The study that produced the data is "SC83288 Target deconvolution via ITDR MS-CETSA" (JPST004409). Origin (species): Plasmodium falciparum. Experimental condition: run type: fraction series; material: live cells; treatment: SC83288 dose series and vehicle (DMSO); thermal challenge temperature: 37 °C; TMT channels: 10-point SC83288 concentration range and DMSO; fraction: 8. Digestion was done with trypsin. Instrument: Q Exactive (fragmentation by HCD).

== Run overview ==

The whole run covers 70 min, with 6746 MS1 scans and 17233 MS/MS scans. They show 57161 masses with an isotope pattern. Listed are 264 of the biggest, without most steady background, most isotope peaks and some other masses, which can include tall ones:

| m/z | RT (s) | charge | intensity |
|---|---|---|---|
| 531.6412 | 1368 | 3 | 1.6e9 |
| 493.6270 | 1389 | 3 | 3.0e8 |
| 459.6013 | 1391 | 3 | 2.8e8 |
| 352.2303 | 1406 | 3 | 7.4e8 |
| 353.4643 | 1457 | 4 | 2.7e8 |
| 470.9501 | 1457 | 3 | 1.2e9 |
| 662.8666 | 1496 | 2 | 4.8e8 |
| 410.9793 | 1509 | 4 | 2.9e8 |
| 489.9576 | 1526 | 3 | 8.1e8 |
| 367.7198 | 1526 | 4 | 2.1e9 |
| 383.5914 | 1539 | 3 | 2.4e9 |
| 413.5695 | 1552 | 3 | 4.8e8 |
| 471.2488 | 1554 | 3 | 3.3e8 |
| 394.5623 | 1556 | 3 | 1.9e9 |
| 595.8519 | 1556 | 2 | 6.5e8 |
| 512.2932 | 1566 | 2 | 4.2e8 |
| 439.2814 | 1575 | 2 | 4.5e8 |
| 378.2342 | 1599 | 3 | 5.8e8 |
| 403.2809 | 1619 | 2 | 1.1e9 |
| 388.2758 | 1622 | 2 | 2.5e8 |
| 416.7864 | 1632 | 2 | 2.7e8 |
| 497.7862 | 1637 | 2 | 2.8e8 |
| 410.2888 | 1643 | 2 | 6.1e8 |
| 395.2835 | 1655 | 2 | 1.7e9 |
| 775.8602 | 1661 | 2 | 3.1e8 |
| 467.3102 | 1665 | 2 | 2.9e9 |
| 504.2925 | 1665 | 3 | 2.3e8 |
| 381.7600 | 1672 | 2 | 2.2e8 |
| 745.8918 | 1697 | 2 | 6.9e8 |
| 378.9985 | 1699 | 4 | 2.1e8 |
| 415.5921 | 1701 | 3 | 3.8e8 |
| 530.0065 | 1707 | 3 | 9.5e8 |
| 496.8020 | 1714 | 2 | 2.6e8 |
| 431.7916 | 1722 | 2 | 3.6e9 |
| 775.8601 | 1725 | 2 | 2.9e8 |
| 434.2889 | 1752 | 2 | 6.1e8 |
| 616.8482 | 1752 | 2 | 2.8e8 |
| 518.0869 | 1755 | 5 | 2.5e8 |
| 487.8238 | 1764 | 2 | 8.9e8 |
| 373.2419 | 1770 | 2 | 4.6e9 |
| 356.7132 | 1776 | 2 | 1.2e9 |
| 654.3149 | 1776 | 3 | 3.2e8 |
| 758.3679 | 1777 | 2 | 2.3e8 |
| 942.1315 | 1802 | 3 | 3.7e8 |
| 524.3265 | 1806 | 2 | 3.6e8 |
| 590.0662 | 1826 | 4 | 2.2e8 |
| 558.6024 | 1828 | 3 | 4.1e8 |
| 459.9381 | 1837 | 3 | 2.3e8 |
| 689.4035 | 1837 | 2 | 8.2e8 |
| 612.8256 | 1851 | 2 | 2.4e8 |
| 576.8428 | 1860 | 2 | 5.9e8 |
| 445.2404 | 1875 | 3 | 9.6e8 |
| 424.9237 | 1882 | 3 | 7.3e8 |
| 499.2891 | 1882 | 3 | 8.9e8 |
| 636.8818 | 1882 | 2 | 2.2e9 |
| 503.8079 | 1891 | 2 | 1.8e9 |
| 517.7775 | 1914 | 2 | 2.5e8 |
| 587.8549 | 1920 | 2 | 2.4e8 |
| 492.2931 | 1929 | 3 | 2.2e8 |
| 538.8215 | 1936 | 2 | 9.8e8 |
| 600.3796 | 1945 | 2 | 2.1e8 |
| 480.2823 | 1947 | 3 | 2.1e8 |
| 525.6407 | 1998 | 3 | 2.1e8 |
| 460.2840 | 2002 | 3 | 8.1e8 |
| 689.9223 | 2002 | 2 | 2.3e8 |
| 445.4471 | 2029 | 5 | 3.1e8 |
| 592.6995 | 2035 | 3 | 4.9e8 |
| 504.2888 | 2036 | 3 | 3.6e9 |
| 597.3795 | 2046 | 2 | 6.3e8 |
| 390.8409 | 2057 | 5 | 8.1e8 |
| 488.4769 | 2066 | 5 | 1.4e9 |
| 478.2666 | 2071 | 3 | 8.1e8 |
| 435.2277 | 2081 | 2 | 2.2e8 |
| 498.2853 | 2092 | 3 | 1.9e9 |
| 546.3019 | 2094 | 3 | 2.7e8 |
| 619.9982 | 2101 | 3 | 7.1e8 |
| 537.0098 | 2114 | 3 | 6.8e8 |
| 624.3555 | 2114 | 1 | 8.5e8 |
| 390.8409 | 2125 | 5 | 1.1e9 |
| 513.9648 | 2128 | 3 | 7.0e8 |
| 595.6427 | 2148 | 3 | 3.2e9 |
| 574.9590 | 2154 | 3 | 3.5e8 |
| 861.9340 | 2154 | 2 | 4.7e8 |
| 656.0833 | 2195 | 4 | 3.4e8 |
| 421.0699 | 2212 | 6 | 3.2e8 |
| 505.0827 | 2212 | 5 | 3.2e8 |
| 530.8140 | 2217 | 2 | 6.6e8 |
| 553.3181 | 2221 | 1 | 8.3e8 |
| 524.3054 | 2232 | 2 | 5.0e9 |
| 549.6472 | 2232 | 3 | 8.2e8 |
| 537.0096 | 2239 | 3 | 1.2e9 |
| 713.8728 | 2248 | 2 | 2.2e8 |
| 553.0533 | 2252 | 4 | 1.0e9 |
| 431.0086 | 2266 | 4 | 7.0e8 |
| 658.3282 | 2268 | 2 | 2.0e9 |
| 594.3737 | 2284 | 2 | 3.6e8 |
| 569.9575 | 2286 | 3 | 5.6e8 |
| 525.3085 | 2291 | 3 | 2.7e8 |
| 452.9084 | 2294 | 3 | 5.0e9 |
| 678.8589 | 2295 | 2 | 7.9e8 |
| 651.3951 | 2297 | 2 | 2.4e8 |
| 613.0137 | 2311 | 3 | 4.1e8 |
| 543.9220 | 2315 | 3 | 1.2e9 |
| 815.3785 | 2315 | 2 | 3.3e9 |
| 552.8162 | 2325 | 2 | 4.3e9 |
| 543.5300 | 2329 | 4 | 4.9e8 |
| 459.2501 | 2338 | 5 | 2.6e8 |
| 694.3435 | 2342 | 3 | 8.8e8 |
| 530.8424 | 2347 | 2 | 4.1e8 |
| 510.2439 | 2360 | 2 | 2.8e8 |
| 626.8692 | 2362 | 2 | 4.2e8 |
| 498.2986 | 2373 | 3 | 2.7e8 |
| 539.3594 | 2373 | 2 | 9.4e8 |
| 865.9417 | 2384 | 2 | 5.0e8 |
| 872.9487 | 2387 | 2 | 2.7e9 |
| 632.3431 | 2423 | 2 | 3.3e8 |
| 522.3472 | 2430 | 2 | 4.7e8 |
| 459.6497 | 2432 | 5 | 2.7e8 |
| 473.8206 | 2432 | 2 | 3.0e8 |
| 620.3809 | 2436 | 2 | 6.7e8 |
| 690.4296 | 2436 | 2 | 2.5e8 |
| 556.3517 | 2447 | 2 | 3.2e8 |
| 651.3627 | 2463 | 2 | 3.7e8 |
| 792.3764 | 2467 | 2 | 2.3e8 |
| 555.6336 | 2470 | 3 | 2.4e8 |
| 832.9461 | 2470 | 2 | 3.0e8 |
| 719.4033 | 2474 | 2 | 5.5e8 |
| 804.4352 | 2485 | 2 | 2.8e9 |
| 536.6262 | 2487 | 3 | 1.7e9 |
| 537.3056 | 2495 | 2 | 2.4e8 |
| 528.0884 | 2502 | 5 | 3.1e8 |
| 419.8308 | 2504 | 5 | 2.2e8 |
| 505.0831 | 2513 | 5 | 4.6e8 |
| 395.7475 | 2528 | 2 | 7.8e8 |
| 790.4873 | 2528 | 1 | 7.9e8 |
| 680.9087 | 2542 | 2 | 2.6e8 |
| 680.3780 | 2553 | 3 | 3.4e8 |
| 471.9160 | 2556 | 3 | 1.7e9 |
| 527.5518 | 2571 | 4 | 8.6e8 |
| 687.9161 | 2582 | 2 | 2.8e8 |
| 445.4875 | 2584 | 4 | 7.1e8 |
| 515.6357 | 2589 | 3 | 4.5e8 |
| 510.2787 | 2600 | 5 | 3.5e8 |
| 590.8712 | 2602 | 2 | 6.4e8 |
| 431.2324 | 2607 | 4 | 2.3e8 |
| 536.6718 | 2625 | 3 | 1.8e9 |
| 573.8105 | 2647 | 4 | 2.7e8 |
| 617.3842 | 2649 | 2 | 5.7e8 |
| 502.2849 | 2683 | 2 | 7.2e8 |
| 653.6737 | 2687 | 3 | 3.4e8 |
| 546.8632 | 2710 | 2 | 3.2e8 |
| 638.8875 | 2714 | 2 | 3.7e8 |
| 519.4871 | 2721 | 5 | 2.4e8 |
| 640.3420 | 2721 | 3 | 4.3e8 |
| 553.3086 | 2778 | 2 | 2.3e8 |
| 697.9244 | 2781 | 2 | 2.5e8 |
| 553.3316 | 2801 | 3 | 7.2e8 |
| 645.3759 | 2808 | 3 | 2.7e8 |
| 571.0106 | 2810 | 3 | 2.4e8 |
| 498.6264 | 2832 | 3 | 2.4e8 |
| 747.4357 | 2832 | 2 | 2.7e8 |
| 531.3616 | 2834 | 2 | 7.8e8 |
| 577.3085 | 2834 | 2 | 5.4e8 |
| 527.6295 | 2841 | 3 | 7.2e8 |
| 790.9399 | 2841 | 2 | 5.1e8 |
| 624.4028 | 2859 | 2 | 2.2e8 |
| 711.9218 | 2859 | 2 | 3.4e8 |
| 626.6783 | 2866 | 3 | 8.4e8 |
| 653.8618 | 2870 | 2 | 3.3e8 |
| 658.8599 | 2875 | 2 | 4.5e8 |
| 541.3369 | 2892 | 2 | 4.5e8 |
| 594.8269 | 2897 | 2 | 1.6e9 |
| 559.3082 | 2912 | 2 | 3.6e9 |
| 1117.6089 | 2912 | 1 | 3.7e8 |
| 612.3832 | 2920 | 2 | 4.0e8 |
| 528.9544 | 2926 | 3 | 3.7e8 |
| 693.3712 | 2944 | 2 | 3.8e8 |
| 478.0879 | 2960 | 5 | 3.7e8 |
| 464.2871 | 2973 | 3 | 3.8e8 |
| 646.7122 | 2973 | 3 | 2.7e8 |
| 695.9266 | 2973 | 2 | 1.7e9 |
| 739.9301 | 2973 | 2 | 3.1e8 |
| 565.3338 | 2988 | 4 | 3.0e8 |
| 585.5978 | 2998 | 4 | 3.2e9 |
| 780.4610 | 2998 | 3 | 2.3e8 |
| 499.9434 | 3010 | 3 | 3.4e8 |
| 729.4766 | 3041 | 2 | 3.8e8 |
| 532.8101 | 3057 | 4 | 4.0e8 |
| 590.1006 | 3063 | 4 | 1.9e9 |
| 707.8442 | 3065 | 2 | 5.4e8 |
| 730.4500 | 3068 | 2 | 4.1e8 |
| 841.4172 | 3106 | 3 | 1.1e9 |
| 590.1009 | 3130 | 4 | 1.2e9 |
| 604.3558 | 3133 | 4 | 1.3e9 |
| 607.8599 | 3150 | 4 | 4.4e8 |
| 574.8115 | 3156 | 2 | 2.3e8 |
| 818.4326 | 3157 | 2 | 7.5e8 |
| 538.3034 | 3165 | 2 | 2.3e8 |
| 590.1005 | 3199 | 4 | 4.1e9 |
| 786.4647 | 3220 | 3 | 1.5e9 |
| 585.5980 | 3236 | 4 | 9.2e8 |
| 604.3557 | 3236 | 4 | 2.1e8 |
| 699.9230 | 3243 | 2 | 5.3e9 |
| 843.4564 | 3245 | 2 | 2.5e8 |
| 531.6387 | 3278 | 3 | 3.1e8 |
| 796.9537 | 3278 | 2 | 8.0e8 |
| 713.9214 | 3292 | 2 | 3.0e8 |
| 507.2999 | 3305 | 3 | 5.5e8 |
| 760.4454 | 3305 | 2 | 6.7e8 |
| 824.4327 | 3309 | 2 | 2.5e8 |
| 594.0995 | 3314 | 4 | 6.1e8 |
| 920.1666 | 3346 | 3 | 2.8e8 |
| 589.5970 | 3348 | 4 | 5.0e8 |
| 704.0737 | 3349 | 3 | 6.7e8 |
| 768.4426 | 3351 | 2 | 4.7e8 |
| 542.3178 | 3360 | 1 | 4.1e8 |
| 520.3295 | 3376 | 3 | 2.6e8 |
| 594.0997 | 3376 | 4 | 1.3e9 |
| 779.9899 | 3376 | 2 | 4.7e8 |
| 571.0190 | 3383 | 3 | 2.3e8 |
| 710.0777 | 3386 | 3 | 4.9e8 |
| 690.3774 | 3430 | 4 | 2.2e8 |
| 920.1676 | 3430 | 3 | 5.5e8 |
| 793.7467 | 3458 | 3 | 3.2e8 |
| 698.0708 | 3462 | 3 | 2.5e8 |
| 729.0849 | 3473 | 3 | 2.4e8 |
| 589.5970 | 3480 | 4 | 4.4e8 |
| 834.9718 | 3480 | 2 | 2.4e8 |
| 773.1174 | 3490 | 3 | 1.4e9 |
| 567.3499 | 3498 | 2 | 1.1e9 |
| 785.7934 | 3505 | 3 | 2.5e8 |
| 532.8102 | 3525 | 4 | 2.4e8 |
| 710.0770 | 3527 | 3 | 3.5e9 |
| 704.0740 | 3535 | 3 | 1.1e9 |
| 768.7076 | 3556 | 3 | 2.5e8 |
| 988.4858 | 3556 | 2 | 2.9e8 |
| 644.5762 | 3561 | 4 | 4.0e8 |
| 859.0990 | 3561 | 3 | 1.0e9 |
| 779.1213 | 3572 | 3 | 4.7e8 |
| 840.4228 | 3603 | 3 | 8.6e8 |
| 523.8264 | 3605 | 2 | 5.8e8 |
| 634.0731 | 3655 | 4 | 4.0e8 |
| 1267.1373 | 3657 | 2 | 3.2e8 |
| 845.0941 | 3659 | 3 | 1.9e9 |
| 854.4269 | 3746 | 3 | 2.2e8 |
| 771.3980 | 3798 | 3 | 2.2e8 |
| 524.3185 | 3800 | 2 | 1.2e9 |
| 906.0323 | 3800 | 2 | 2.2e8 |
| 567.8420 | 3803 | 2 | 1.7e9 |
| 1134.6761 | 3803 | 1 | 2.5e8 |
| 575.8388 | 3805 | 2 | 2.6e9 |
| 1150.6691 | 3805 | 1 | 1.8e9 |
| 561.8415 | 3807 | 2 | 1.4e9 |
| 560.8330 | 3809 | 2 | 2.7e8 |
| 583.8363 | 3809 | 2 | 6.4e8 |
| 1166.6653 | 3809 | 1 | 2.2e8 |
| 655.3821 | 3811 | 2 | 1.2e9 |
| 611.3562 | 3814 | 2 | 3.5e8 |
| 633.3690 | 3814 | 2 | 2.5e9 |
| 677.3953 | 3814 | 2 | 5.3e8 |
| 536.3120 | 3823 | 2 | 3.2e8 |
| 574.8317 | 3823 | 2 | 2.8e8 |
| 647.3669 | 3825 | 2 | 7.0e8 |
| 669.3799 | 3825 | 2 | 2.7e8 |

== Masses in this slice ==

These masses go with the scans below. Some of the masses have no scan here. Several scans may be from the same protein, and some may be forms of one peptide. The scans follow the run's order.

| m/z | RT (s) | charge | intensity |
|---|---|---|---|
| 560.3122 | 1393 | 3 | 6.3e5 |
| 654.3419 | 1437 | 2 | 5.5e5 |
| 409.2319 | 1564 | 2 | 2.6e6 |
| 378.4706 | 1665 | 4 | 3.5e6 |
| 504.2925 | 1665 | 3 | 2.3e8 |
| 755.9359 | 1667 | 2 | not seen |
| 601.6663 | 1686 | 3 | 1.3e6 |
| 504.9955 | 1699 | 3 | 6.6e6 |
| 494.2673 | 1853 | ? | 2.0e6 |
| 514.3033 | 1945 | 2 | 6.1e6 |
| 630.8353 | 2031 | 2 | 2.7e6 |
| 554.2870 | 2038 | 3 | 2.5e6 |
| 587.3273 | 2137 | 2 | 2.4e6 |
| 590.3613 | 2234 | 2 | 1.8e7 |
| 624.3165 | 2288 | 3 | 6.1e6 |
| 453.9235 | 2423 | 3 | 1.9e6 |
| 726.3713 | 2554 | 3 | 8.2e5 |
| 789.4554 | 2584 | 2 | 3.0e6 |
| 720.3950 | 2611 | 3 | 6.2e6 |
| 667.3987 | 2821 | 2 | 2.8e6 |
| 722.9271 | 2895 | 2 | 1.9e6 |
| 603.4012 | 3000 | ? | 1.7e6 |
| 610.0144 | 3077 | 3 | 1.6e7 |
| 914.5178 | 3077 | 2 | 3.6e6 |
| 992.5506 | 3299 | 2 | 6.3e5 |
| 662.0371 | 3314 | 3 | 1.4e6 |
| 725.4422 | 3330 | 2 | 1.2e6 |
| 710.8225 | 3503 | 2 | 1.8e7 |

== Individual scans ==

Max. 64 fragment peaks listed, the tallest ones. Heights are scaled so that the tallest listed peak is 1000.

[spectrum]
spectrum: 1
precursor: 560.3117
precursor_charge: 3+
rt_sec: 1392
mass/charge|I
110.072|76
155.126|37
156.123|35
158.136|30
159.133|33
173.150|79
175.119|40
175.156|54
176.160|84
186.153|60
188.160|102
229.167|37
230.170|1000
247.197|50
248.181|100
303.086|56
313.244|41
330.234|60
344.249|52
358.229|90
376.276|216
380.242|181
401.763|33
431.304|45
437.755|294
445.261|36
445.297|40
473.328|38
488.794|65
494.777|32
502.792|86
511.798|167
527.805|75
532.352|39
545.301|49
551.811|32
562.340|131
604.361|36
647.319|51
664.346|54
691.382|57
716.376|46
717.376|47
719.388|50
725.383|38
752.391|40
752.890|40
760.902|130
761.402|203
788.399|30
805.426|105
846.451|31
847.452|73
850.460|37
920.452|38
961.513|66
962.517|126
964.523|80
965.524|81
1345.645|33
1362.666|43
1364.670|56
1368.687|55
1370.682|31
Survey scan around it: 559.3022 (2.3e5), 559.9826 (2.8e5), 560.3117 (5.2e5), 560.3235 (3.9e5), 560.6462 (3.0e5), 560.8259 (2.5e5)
Best candidate: [+229.1629]-GK[+229.1629]N[+0.9840]DNEGEK[+229.1629], probability 0.98
Labelled peaks: whole tag 230.170; b4^2 437.755; y1 376.276; b3^2 380.242; y3 562.340; y5 805.426; y4 691.382; y6 920.452; b5^2 494.777; y5-17 788.399

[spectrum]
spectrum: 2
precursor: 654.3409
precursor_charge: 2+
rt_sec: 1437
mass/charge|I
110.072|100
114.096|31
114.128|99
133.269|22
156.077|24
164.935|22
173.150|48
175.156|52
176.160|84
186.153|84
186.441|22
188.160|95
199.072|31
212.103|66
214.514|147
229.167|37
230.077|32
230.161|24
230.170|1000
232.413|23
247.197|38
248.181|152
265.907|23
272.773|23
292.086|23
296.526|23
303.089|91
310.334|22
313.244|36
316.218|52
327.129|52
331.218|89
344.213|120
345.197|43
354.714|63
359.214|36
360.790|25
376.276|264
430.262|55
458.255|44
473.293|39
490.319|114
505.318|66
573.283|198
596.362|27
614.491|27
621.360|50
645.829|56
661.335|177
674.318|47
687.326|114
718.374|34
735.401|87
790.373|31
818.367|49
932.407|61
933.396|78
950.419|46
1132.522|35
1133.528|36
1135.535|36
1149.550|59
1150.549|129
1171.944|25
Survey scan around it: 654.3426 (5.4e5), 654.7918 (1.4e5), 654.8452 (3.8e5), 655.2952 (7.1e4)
Best candidate: [+229.1629]-NNDNMNK[+229.1629], probability 0.90
Labelled peaks: whole tag 230.170; y1 376.276; b3 573.283; b1 344.213; y2 490.319; b4 687.326; y4 735.401; b6 932.407; precursor-17^2 645.829; a2 430.262; a1 316.218; y3 621.360; b5 818.367; b2 458.255; y2-17 473.293; y4-17 718.374; a5 790.373

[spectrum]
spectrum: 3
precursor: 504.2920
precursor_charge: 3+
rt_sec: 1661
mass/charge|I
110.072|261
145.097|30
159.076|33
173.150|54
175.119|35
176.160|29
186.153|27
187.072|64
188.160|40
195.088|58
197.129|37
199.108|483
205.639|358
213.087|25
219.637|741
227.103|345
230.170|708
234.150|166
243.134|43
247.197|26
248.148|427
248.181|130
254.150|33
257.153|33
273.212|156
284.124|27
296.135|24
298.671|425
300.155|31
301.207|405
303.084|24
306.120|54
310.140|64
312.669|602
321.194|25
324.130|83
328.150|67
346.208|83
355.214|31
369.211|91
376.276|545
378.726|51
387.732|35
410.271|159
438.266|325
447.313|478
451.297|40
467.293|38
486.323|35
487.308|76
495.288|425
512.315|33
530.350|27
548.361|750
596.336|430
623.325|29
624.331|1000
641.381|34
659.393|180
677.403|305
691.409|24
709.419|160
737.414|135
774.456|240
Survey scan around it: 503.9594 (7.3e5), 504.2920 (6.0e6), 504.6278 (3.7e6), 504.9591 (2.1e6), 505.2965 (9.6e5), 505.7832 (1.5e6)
Best candidate: [+229.1629]-AHGELPETAK[+229.1629], probability 0.99
Labelled peaks: b4 624.331; y3 548.361; b2^2 219.637; whole tag 230.170; b4^2 312.669; y1 376.276; int(PE-28) 199.108; y2 447.313; a4 596.336; b3^2 248.148; b3 495.288; b1 301.207; int(PE) 227.103; b2 438.266; y4 677.403; immonium H 110.072; y5 774.456; y4-18 659.393; a5 709.419; a2 410.271; a1 273.212; b5 737.414; b5^2 369.211; int(HGE) 324.130; int(PET) 328.150; int(GE) 187.072; int(PET-18) 310.140; int(HG) 195.088; int(HGE-18) 306.120; y5-18^2 378.726; int(EL) 243.134; a3 467.293; y5^2 387.732; int(GE-28) 159.076; int(GEL) 300.155; y3-18 530.350

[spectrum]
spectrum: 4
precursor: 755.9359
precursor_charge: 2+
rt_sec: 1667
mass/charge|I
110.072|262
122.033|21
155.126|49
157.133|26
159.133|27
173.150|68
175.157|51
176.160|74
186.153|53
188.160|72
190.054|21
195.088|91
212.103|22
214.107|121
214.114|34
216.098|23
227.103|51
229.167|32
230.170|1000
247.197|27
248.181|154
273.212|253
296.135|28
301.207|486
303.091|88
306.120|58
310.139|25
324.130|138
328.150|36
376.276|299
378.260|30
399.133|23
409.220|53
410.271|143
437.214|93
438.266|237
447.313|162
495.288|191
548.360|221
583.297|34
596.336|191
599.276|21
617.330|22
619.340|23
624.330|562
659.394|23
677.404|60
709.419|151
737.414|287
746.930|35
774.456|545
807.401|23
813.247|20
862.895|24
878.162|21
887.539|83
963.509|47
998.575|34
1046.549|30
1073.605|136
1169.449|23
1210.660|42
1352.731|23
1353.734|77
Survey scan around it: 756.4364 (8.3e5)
The same neutral mass as scan 3, at another charge and at about the same time. Recurring here: that scan's b3, b4, b5, y1, y2, y3, y4 and y5.
Best candidate: [+229.1629]-AHGELPETAK[+229.1629], probability 0.99
Labelled peaks: whole tag 230.170; b4 624.330; y5 774.456; b1 301.207; y1 376.276; b5 737.414; immonium H 110.072; a1 273.212; b2 438.266; y3 548.360; b3 495.288; a4 596.336; y2 447.313; a5 709.419; a2 410.271; int(HGE) 324.130; y8 1073.605; int(HGEL) 437.214; int(HG) 195.088; y6 887.539; y4 677.404; int(HGE-18) 306.120; int(PE) 227.103; b7 963.509; y9 1210.660; int(PET) 328.150; precursor-18^2 746.930; y7-18 998.575; b8-18 1046.549; int(PET-18) 310.139; y4-18 659.394

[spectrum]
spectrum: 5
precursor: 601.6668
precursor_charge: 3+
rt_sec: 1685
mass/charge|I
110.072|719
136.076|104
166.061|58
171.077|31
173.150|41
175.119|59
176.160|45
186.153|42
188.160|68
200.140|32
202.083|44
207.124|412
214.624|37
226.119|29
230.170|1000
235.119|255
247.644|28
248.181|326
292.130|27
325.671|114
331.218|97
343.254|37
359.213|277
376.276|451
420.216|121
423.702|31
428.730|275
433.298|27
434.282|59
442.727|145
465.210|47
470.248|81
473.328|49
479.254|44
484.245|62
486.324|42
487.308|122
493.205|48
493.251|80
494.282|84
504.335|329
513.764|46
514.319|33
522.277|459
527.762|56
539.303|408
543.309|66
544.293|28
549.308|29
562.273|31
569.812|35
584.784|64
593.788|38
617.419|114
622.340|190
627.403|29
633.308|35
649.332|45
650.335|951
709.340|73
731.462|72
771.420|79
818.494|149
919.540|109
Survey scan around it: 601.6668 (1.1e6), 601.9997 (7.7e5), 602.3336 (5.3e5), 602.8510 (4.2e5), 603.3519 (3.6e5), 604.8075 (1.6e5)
Best candidate: [+229.1629]-EYQPHTSNIQK[+229.1629], probability 0.99
Labelled peaks: whole tag 230.170; b3 650.335; immonium H 110.072; b2 522.277; y1 376.276; int(PH-28) 207.124; y2 504.335; b1 359.213; int(PH) 235.119; a3 622.340; y5 818.494; b5^2 442.727; y2-17 487.308; y3 617.419; y6 919.540; immonium Y 136.076; a1 331.218; a2 494.282; b6^2 493.251; y4 731.462; b8-18^2 584.784; b6-18^2 484.245; b7-18^2 527.762; int(SN) 202.083; y2-18 486.324; b8^2 593.788; b3-17 633.308; int(QP) 226.119; int(YQ) 292.130

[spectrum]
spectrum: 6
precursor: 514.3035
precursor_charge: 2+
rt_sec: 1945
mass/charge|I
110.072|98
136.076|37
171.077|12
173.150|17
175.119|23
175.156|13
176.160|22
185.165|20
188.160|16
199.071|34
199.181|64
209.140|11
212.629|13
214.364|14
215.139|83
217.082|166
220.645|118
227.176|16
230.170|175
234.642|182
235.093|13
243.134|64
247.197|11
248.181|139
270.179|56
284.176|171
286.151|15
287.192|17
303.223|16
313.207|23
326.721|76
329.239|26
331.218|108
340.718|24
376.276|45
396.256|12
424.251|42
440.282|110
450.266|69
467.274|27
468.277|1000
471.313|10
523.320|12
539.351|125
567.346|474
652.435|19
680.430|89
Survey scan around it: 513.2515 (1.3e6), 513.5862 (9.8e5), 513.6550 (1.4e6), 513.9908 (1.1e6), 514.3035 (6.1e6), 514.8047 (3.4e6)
Best candidate: [+229.1629]-THVIIES, probability 0.85; alternatively other, probability 0.15
Labelled peaks: b2 468.277; b3 567.346; whole tag 230.170; y2-18 217.082; a3 539.351; a2 440.282; b1 331.218; immonium H 110.072; b4 680.430; int(IE-28) 215.139; b2-18 450.266; int(IE) 243.134; int(II-28) 199.181; b4^2 340.718; a4 652.435; int(II) 227.176; a1 303.223; y2 235.093

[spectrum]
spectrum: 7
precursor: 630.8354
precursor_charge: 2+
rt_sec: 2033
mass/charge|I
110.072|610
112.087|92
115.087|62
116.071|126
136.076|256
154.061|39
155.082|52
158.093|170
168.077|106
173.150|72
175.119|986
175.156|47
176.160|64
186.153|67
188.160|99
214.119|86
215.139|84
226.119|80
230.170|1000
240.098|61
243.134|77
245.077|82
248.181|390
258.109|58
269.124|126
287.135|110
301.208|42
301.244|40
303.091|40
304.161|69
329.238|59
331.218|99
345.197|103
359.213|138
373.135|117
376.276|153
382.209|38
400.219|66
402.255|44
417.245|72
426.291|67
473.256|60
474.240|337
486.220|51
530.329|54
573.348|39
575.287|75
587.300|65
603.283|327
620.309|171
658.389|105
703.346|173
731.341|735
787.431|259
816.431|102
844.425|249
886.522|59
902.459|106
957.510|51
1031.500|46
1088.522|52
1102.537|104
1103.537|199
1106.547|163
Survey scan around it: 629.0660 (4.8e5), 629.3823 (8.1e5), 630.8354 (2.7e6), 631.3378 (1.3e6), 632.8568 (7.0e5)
Best candidate: [+229.1629]-EDEQILER, probability 0.99
Labelled peaks: whole tag 230.170; y1 175.119; b4 731.341; b2 474.240; b3 603.283; y6 787.431; b5 844.425; a4 703.346; y1-17 158.093; b1 359.213; int(DEQ) 373.135; y2-17 287.135; y7 902.459; y5 658.389; a5 816.431; a1 331.218; immonium R-17 112.087; int(LE-28) 215.139; int(DE) 245.077; int(LE) 243.134; a3 575.287; y3 417.245; y2 304.161; y3-17 400.219; int(EQ-18) 240.098; int(EQ) 258.109; y4 530.329; b6 957.510; int(DEQI) 486.220

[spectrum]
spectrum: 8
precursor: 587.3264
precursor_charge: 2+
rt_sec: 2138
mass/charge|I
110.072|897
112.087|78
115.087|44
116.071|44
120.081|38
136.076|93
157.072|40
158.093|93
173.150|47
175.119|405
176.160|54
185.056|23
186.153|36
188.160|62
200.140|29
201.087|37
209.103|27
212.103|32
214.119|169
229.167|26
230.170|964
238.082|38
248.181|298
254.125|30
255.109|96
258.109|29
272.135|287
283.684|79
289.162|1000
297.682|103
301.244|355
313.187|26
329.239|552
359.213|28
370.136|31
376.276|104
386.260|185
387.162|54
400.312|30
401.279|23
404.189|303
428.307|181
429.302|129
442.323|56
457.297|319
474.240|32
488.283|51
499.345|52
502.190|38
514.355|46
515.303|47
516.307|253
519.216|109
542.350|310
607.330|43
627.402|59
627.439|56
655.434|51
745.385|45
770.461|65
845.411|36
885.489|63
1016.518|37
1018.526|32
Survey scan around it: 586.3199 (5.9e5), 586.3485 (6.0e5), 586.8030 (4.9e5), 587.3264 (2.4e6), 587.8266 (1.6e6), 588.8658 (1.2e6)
Best candidate: [+229.1629]-VVNIN[+0.9840]DNR, probability 0.99
Labelled peaks: y2 289.162; whole tag 230.170; b1 329.239; y1 175.119; a1 301.244; b3 542.350; y3 404.189; y2-17 272.135; b2 428.307; int(VN) 214.119; y4 519.216; y1-17 158.093; immonium R-17 112.087; b5 770.461; b6 885.489; a4 627.439; y3-17 387.162; b4 655.434; a3 514.355; y4-17 502.190; y7 845.411; a2 400.312

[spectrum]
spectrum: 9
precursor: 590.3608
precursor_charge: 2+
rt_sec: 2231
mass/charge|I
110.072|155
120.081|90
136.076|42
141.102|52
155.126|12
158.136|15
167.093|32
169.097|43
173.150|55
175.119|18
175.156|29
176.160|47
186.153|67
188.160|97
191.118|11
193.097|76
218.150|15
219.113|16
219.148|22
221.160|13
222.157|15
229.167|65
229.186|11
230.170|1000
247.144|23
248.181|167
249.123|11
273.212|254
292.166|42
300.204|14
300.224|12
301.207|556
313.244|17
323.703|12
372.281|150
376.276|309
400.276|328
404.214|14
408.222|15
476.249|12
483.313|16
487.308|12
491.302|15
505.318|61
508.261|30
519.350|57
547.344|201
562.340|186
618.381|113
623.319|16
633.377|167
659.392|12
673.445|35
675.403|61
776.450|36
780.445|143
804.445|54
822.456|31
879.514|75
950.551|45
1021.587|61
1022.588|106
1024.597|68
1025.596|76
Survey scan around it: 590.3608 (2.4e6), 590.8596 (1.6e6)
Best candidate: [+229.1629]-AVFAGEK[+229.1629], probability 0.99
Labelled peaks: whole tag 230.170; b1 301.207; b2 400.276; y1 376.276; a1 273.212; b3 547.344; y3 562.340; y4 633.377; a2 372.281; y5 780.445; b4 618.381; immonium F 120.081; y6 879.514; b5 675.403; y2 505.318; a3 519.350; b6 804.445; a6 776.450; int(VF) 247.144; int(VF-28) 219.148; int(FA) 219.113; y2-18 487.308; int(FA-28) 191.118

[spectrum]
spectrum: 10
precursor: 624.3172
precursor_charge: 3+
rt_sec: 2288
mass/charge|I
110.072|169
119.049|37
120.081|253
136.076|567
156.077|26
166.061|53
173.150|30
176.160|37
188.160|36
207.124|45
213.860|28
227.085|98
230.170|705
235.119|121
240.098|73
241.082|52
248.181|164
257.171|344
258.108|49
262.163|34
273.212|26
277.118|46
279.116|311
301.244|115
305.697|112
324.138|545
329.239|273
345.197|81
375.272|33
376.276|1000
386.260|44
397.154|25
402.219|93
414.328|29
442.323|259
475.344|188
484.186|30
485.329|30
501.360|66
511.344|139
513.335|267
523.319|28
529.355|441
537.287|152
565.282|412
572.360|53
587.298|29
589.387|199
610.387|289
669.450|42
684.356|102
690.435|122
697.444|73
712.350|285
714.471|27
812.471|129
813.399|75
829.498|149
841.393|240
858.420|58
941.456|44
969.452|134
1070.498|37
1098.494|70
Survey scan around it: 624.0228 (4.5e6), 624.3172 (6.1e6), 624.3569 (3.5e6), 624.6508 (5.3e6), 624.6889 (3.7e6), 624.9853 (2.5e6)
Best candidate: [+229.1629]-DGYFEQEYPHK[+229.1629], probability 0.99
Labelled peaks: y1 376.276; whole tag 230.170; immonium Y 136.076; b3 565.282; y2^2 257.171; y3 610.387; b4 712.350; y2 513.335; immonium F 120.081; b5 841.393; immonium H 110.072; a3 537.287; b6 969.452; int(PH) 235.119; y3^2 305.697; a4 684.356; b2 402.219; b1 345.197; a5 813.399; int(EQ-18) 240.098; b7 1098.494; int(EQ) 258.108; int(FE) 277.118; int(PH-28) 207.124; a6 941.456; a7 1070.498

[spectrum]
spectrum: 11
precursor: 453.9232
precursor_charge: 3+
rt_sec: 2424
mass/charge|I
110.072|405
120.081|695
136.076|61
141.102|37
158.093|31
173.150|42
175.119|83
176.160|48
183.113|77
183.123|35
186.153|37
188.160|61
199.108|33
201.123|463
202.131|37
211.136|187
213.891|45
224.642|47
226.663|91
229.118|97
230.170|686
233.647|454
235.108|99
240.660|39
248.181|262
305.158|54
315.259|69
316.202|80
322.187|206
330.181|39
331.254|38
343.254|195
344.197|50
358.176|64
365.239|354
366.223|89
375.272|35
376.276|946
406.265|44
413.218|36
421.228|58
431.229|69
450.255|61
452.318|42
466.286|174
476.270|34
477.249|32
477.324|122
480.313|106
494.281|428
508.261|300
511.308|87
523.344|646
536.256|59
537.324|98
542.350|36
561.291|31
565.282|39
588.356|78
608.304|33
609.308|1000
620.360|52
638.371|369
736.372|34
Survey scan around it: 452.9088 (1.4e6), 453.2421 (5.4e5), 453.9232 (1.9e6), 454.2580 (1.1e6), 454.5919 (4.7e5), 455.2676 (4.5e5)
Best candidate: [+229.1629]-TYDLDFK[+229.1629], probability 0.95
Labelled peaks: b3 609.308; y1 376.276; immonium F 120.081; whole tag 230.170; y2 523.344; int(DL-28) 201.123; b2 494.281; y3 638.371; a2 466.286; int(DL) 229.118; immonium Y 136.076; y3-18 620.360; b2-18 476.270

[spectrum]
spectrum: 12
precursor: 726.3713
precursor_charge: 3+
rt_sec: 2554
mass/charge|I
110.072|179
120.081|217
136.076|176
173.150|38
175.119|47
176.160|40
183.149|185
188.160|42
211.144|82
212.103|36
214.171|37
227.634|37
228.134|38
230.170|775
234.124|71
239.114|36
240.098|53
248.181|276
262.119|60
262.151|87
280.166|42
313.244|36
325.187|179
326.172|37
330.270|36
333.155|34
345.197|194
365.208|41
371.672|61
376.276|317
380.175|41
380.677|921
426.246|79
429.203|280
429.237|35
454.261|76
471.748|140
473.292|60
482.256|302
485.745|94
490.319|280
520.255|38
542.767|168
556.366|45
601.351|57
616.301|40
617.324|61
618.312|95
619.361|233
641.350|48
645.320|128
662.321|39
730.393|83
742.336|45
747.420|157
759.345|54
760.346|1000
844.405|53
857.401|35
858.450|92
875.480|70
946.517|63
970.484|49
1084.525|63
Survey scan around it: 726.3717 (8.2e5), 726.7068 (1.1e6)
Best candidate: [+229.1629]-DHYDPLNFAQQENK[+229.1629], probability 0.99
Labelled peaks: b4 760.346; b4^2 380.677; whole tag 230.170; y1 376.276; b2 482.256; y2 490.319; b5^2 429.203; y3 619.361; immonium F 120.081; b1 345.197; int(PL-28) 183.149; immonium H 110.072; int(PLN) 325.187; immonium Y 136.076; b7^2 542.767; y4 747.420; b3 645.320; b6^2 485.745; y5-17 858.450; y4-17 730.393; int(PL) 211.144; a2 454.261; int(NF-28) 234.124; y5 875.480; y6 946.517; b7 1084.525; a3 617.324; b4-18^2 371.672; int(NF) 262.119; y2-17 473.292; y3-18 601.351; b12^2 844.405; b6 970.484; b4-18 742.336; y4-18^2 365.208; b8^2 616.301; int(LN) 228.134; int(DPL) 326.172; b5 857.401; y5-18^2 429.237; int(NFA) 333.155

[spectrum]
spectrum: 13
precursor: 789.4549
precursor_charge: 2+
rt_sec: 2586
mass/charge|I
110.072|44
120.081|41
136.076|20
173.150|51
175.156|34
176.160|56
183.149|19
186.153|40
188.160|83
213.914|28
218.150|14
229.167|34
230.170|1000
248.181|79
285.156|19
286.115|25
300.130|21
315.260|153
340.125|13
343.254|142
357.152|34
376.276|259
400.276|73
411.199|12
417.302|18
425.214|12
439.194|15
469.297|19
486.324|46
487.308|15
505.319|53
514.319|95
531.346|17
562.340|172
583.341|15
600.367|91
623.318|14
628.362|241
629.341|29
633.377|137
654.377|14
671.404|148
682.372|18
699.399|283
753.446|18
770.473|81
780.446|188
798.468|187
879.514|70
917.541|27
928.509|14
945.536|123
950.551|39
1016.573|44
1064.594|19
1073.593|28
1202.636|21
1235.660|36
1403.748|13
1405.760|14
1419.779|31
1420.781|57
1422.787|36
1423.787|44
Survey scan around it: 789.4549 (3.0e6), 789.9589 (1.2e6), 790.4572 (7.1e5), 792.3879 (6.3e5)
Against scan 9, the neutral mass is about 398.19 Da heavier. Recurring here: that scan's y1, y2, y3, y4, y5 and y6. Shifted by that mass: scan 9's b1 to 699.399 (b5 here), b2 to 798.468 (b6 here), b3 to 945.536 (b7 here), b4 to 1016.573 (b8 here), b5 to 1073.593 (b9 here).
Best candidate: [+229.1629]-LGNNAVFAGEK[+229.1629], probability 0.99
Labelled peaks: whole tag 230.170; b5 699.399; y1 376.276; b4 628.362; y5 780.446; b6 798.468; y3 562.340; a1 315.260; a5 671.404; b1 343.254; y4 633.377; b7 945.536; b3 514.319; a4 600.367; a6 770.473; b2 400.276; y6 879.514; y2 505.319; a3 486.324; b8 1016.573; immonium F 120.081; y7 950.551; y10 1235.660; int(GNNA) 357.152; b9 1073.593; a7 917.541; int(GNN) 286.115; int(NNA) 300.130; b10 1202.636; y8 1064.594; int(NAV) 285.156; b5-17 682.372; y2-18 487.308; b7-17 928.509

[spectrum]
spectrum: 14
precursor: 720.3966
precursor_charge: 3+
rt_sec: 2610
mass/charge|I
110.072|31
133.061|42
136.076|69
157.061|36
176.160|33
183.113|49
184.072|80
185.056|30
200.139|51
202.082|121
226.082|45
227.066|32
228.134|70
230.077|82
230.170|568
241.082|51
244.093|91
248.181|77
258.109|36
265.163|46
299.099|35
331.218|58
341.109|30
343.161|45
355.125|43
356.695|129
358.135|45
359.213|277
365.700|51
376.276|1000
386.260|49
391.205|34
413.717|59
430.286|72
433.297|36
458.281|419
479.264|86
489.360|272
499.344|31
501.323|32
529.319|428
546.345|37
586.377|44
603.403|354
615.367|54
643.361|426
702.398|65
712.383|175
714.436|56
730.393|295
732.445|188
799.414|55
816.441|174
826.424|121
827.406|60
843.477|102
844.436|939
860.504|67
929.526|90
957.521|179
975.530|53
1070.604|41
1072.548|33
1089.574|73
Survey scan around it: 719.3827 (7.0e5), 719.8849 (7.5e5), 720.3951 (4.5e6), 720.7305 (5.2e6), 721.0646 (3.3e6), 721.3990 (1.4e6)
Best candidate: [+229.1629]-EVANSNILNDQENIK[+229.1629], probability 0.99
Labelled peaks: y1 376.276; b6 844.436; whole tag 230.170; b3 529.319; b4 643.361; b2 458.281; y3 603.403; b5 730.393; b1 359.213; y2 489.360; y4 732.445; b7 957.521; b5-18 712.383; a6 816.441; int(NS) 202.082; b6-18 826.424; y5-17 843.477; int(DQ) 244.093; a7 929.526; y6-18^2 479.264; int(ND) 230.077; int(NS-18) 184.072; y7 1089.574; a2 430.286; int(NI) 228.134; y5 860.504; a5 702.398; b6-17 827.406; a1 331.218; y4-18 714.436; a4 615.367; y6 975.530; int(NI-28) 200.139; int(LND) 343.161; int(NDQ) 358.135; y3-17 586.377; b8 1070.604; int(QE) 258.109; y7-17 1072.548; a3 501.323

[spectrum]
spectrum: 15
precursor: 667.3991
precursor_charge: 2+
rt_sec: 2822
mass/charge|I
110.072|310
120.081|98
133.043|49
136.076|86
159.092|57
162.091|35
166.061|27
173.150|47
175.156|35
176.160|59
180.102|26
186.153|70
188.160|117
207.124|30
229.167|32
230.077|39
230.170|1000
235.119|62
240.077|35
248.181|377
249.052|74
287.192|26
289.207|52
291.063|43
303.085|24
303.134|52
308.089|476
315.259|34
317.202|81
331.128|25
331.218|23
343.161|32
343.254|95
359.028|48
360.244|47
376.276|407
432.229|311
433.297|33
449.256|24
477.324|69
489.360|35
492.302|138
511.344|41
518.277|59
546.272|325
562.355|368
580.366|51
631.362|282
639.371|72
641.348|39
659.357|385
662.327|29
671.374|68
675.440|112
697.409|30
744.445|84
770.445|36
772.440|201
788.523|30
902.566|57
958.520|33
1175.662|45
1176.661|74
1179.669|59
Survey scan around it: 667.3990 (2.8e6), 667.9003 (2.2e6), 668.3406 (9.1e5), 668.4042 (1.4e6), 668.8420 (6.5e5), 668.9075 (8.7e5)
Best candidate: [+229.1629]-SDNLIWK[+229.1629], probability 0.99
Labelled peaks: whole tag 230.170; y1 376.276; b4 659.357; y2 562.355; b3 546.272; b2 432.229; a4 631.362; b5 772.440; y3 675.440; a5 744.445; b1 317.202; a3 518.277; immonium W 159.092; y5 902.566; a1 289.207; b4-18 641.348; b6 958.520; int(DNL) 343.161; y4 788.523

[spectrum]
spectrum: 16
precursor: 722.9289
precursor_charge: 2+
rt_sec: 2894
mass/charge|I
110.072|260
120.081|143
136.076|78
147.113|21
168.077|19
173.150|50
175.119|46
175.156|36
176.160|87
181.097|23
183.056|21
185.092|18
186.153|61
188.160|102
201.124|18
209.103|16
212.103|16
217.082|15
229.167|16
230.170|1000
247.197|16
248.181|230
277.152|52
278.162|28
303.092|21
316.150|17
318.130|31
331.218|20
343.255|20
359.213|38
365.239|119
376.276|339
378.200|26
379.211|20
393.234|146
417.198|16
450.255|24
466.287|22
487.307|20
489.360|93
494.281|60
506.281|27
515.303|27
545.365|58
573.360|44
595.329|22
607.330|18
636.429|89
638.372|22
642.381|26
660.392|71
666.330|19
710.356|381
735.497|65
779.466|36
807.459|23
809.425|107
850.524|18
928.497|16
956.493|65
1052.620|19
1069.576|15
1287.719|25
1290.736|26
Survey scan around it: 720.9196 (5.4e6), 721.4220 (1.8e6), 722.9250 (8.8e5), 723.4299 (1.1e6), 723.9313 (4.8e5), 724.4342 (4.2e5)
Best candidate: [+229.1629]-YTTDVFIK[+229.1629], probability 0.99
Labelled peaks: whole tag 230.170; b4 710.356; y1 376.276; b1 393.234; immonium F 120.081; a1 365.239; b5 809.425; y2 489.360; y3 636.429; immonium Y 136.076; b6 956.493; y4 735.497; b2 494.281; int(TTD) 318.130; a2 466.287; b3 595.329; y7 1052.620; y5 850.524; int(TDV) 316.150; a6 928.497; int(TTDV) 417.198; b7 1069.576

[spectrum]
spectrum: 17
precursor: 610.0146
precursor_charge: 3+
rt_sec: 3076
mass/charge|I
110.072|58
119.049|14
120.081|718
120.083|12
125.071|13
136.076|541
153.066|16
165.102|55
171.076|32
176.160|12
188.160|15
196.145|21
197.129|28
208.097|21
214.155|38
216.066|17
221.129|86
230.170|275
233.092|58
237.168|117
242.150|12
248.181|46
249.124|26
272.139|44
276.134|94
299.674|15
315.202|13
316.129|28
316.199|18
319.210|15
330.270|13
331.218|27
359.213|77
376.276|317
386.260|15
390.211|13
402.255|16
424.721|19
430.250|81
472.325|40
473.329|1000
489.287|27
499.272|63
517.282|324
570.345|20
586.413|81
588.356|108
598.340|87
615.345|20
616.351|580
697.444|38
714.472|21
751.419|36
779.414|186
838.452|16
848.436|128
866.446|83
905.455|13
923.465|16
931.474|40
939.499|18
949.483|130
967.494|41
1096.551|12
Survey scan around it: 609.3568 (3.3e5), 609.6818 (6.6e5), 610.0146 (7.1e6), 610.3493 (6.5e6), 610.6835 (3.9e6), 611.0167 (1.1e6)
Best candidate: [+229.1629]-EASVYSTFQLPK[+229.1629], probability 0.99
Labelled peaks: y2 473.329; immonium F 120.081; b4 616.351; immonium Y 136.076; b3 517.282; y1 376.276; whole tag 230.170; b5 779.414; b7-18 949.483; b6-18 848.436; y2^2 237.168; a4 588.356; int(FQ) 276.134; b4-18 598.340; int(TF-28) 221.129; b6 866.446; b2 430.250; y3 586.413; b1 359.213; b3-18 499.272; b7 967.494; y4-17 697.444; int(QL-28) 214.155; a5 751.419; a1 331.218; a3 489.287; int(TF) 249.124; y4 714.472; a7 939.499; a6 838.452; a2 402.255; int(QL) 242.150; b8-18 1096.551

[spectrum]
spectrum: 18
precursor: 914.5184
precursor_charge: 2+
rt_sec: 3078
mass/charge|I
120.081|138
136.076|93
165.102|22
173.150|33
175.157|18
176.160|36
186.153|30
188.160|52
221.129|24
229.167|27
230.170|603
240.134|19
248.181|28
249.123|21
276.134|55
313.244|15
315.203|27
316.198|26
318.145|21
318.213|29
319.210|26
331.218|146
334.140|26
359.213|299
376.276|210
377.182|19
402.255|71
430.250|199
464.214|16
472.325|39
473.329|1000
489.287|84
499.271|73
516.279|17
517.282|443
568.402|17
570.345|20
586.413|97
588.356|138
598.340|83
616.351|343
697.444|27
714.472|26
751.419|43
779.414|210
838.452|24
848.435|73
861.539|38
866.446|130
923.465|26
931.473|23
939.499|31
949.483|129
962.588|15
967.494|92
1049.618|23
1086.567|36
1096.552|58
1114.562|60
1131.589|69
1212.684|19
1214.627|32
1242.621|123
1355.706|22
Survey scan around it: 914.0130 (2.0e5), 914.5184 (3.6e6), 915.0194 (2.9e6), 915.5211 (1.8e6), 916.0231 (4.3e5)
Same neutral mass as scan 17, in a different charge state and at about the same time. Recurring here: that scan's b4, b5, b6, b7, y1, y2, y3 and y4.
Best candidate: [+229.1629]-EASVYSTFQLPK[+229.1629], probability 0.99
Labelled peaks: y2 473.329; whole tag 230.170; b3 517.282; b4 616.351; b1 359.213; b5 779.414; y1 376.276; b2 430.250; a1 331.218; a4 588.356; immonium F 120.081; b6 866.446; b7-18 949.483; b9 1242.621; y3 586.413; immonium Y 136.076; b7 967.494; a3 489.287; b4-18 598.340; b6-18 848.435; b3-18 499.271; a2 402.255; b8 1114.562; b8-18 1096.552; int(FQ) 276.134; a5 751.419; y5 861.539; a8 1086.567; a9 1214.627; a7 939.499; y4-17 697.444; y4 714.472; int(TF-28) 221.129; a6 838.452; y7 1049.618; b10 1355.706; int(TF) 249.123; y8 1212.684; int(TFQ) 377.182; y3-18 568.402; int(STFQ) 464.214; y6 962.588

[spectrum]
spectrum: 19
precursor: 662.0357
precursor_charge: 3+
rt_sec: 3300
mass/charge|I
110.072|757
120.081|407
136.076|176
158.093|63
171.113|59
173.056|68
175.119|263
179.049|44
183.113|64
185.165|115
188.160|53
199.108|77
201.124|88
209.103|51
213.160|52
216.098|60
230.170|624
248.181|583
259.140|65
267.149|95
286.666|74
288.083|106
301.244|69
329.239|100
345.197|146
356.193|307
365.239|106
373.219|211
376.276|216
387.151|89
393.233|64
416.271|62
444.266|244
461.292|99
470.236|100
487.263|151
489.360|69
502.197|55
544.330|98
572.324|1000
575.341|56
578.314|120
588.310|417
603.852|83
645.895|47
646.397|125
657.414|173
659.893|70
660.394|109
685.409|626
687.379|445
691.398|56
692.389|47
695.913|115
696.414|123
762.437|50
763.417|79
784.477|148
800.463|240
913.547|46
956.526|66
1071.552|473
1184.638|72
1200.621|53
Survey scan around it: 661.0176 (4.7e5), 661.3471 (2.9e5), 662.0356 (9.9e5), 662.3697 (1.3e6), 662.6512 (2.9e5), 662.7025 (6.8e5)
Best candidate: [+229.1629]-DVQIVGDDLLVTNPTR, probability 0.99
Labelled peaks: b3 572.324; b4 685.409; whole tag 230.170; b8 1071.552; y6 687.379; y5 588.310; y3-17 356.193; y1 175.119; b2 444.266; y7 800.463; y3 373.219; a4 657.414; y4 487.263; b5 784.477; b1 345.197; int(IV-28) 185.165; int(GDD) 288.083; y4-17 470.236; a3 544.330; int(VGDD) 387.151; int(VT) 201.124; int(PT) 199.108; b9 1184.638; int(GD) 173.056; b7 956.526; y2-17 259.140; int(VT-18) 183.113; y1-17 158.093; a2 416.271; int(TN) 216.098; int(PT-28) 171.113; y11 1200.621; int(IV) 213.160; y8 913.547

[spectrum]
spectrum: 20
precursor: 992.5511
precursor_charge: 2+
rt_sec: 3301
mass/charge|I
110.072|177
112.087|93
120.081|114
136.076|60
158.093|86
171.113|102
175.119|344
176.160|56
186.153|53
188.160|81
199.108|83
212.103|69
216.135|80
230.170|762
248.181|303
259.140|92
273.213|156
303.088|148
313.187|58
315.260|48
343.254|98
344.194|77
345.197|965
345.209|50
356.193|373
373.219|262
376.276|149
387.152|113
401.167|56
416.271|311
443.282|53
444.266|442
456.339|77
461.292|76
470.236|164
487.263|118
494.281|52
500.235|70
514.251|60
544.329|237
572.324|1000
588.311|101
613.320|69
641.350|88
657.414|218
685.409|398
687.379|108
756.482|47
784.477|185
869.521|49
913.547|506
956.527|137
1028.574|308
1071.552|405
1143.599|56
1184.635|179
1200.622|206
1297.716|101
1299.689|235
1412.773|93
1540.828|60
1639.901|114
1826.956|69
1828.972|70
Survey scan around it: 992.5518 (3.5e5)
The same neutral mass as scan 19, in a different charge state and at about the same time. The peaks in common include that scan's b9, y1, y3, y4, y5, y6, y8 and y11.
Best candidate: [+229.1629]-DVQIVGDDLLVTNPTR, probability 0.99
Labelled peaks: b3 572.324; b1 345.197; whole tag 230.170; y8 913.547; b2 444.266; b8 1071.552; b4 685.409; y3-17 356.193; y1 175.119; a2 416.271; y9 1028.574; y3 373.219; a3 544.329; y12 1299.689; a4 657.414; y11 1200.622; b5 784.477; b9 1184.635; y4-17 470.236; b7 956.527; y4 487.263; y15 1639.901; int(VGDD) 387.152; y6 687.379; int(PT-28) 171.113; y5 588.311; b10 1297.716; y13 1412.773; immonium R-17 112.087; y2-17 259.140; y12-18^2 641.350; y1-17 158.093; int(PT) 199.108; int(NP) 212.103; y14 1540.828; y10 1143.599; int(GDDL) 401.167; a5 756.482

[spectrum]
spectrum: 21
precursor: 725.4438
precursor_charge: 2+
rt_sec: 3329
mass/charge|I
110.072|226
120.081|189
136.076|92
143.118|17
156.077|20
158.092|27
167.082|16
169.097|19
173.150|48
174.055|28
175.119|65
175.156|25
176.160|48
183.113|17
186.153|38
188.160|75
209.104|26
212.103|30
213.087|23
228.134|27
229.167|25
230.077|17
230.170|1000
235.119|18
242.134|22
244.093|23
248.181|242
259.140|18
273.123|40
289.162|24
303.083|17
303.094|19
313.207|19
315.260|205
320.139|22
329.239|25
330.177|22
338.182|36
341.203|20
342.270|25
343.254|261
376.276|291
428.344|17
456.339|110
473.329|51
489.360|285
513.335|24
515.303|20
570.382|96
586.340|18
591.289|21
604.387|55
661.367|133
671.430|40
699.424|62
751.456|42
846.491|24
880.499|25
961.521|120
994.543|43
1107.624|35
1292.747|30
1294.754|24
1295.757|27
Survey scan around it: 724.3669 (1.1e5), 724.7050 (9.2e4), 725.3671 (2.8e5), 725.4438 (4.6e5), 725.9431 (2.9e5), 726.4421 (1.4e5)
Best candidate: [+229.1629]-ILNEFDLK[+229.1629], probability 0.90
Labelled peaks: whole tag 230.170; y1 376.276; y2 489.360; b1 343.254; a1 315.260; immonium F 120.081; b6 961.521; b2 456.339; b3 570.382; b4 699.424; y3 604.387; y6 994.543; y4 751.456; a4 671.430; y7 1107.624; y5 880.499; b5 846.491; a2 428.344

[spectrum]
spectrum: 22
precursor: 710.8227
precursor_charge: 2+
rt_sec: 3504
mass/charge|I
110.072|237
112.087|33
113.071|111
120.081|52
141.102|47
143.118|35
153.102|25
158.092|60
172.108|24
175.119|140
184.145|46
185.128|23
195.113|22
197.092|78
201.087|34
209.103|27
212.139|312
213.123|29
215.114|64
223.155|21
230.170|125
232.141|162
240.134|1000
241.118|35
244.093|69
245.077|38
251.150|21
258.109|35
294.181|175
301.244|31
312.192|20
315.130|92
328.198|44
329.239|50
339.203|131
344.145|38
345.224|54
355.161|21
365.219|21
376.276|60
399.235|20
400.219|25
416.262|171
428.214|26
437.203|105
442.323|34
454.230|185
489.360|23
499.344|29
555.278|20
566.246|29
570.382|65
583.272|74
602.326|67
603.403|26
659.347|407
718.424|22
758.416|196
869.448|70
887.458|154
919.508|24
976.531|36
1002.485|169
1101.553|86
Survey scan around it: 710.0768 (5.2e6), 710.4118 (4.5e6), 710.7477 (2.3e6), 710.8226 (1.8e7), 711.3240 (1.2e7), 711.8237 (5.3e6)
Best candidate: no peptide assigned

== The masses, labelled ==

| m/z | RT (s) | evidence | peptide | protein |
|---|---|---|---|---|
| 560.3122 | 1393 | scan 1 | [+229.1629]-GK[+229.1629]N[+0.9840]DNEGEK[+229.1629] | Eukaryotic translation initiation factor 4C (Q8IHT2) |
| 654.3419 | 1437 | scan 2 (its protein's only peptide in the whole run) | [+229.1629]-NNDNMNK[+229.1629] | ubiquitinyl hydrolase 1 (Q8IM09) (rests on one peptide) |
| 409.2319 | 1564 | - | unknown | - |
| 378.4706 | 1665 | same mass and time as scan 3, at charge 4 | [+229.1629]-AHGELPETAK[+229.1629] | Eukaryotic translation initiation factor 4C (Q8IHT2) |
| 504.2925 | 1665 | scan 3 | [+229.1629]-AHGELPETAK[+229.1629] | Eukaryotic translation initiation factor 4C (Q8IHT2) |
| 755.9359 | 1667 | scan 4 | [+229.1629]-AHGELPETAK[+229.1629] | Eukaryotic translation initiation factor 4C (Q8IHT2) |
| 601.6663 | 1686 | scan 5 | [+229.1629]-EYQPHTSNIQK[+229.1629] | Cytoadherence linked asexual protein 2 (O96279) |
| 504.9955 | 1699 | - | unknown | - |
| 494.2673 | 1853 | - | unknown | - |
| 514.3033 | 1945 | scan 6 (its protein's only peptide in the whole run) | [+229.1629]-THVIIES | Glycogen synthase kinase 3 (O77344) (rests on one peptide) |
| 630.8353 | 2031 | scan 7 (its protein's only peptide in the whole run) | [+229.1629]-EDEQILER | Rhoptry protein ROP14 (C6KSX6) (rests on one peptide) |
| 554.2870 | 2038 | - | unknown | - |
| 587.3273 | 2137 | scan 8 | [+229.1629]-VVNIN[+0.9840]DNR | S-adenosylmethionine decarboxylase-ornithine decarboxylase (Q9U8D4) |
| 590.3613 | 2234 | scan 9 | [+229.1629]-AVFAGEK[+229.1629] | ENO |
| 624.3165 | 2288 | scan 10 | [+229.1629]-DGYFEQEYPHK[+229.1629] | S-adenosylmethionine decarboxylase-ornithine decarboxylase (Q9U8D4) |
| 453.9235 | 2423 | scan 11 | [+229.1629]-TYDLDFK[+229.1629] | ENO |
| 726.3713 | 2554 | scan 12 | [+229.1629]-DHYDPLNFAQQENK[+229.1629] | S-adenosylmethionine decarboxylase-ornithine decarboxylase (Q9U8D4) |
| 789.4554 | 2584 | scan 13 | [+229.1629]-LGNNAVFAGEK[+229.1629] | ENO |
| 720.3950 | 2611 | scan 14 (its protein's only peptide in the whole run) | [+229.1629]-EVANSNILNDQENIK[+229.1629] | Translation initiation factor eIF2B subunit epsilon (A0A144A0U7) (rests on one peptide) |
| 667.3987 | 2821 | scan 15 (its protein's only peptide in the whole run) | [+229.1629]-SDNLIWK[+229.1629] | Eukaryotic translation initiation factor 3 subunit I (Q8IBT2) (rests on one peptide) |
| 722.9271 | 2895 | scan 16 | [+229.1629]-YTTDVFIK[+229.1629] | Cytoadherence linked asexual protein 2 (O96279) |
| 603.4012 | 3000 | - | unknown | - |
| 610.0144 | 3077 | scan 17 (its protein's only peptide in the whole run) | [+229.1629]-EASVYSTFQLPK[+229.1629] | 40S ribosomal protein S26 (O96258) (rests on one peptide) |
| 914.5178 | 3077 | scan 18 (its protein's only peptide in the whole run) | [+229.1629]-EASVYSTFQLPK[+229.1629] | 40S ribosomal protein S26 (O96258) (rests on one peptide) |
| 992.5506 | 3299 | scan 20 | [+229.1629]-DVQIVGDDLLVTNPTR | ENO |
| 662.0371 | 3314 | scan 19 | [+229.1629]-DVQIVGDDLLVTNPTR | ENO |
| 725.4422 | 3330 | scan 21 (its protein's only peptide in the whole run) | [+229.1629]-ILNEFDLK[+229.1629] | U6 snRNA phosphodiesterase 1 (A0A5K1K8P1) (rests on one peptide) |
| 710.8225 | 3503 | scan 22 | unknown | - |

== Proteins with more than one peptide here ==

- Scans 1, 3 and 4: 2 peptides of Eukaryotic translation initiation factor 4C (PF3D7_1143400, Q8IHT2). These scans cover residues 15-23 and 105-114 of its 155 residues.
- Scans 5 and 16: 2 peptides of Cytoadherence linked asexual protein 2 (PF3D7_0220800, O96279). These scans cover residues 1279-1286 and 1383-1393 of its 1440 residues.
- Scans 8, 10 and 12: 3 peptides of S-adenosylmethionine decarboxylase-ornithine decarboxylase (Q9U8D4). These scans cover residues 156-166, 1148-1161 and 1291-1298 of its 1419 residues.
- Scans 9, 11, 13, 19 and 20: 4 peptides of Enolase (ENO, Q8IJN7). These scans cover residues 266-272, 325-340 and 430-440 of its 446 residues.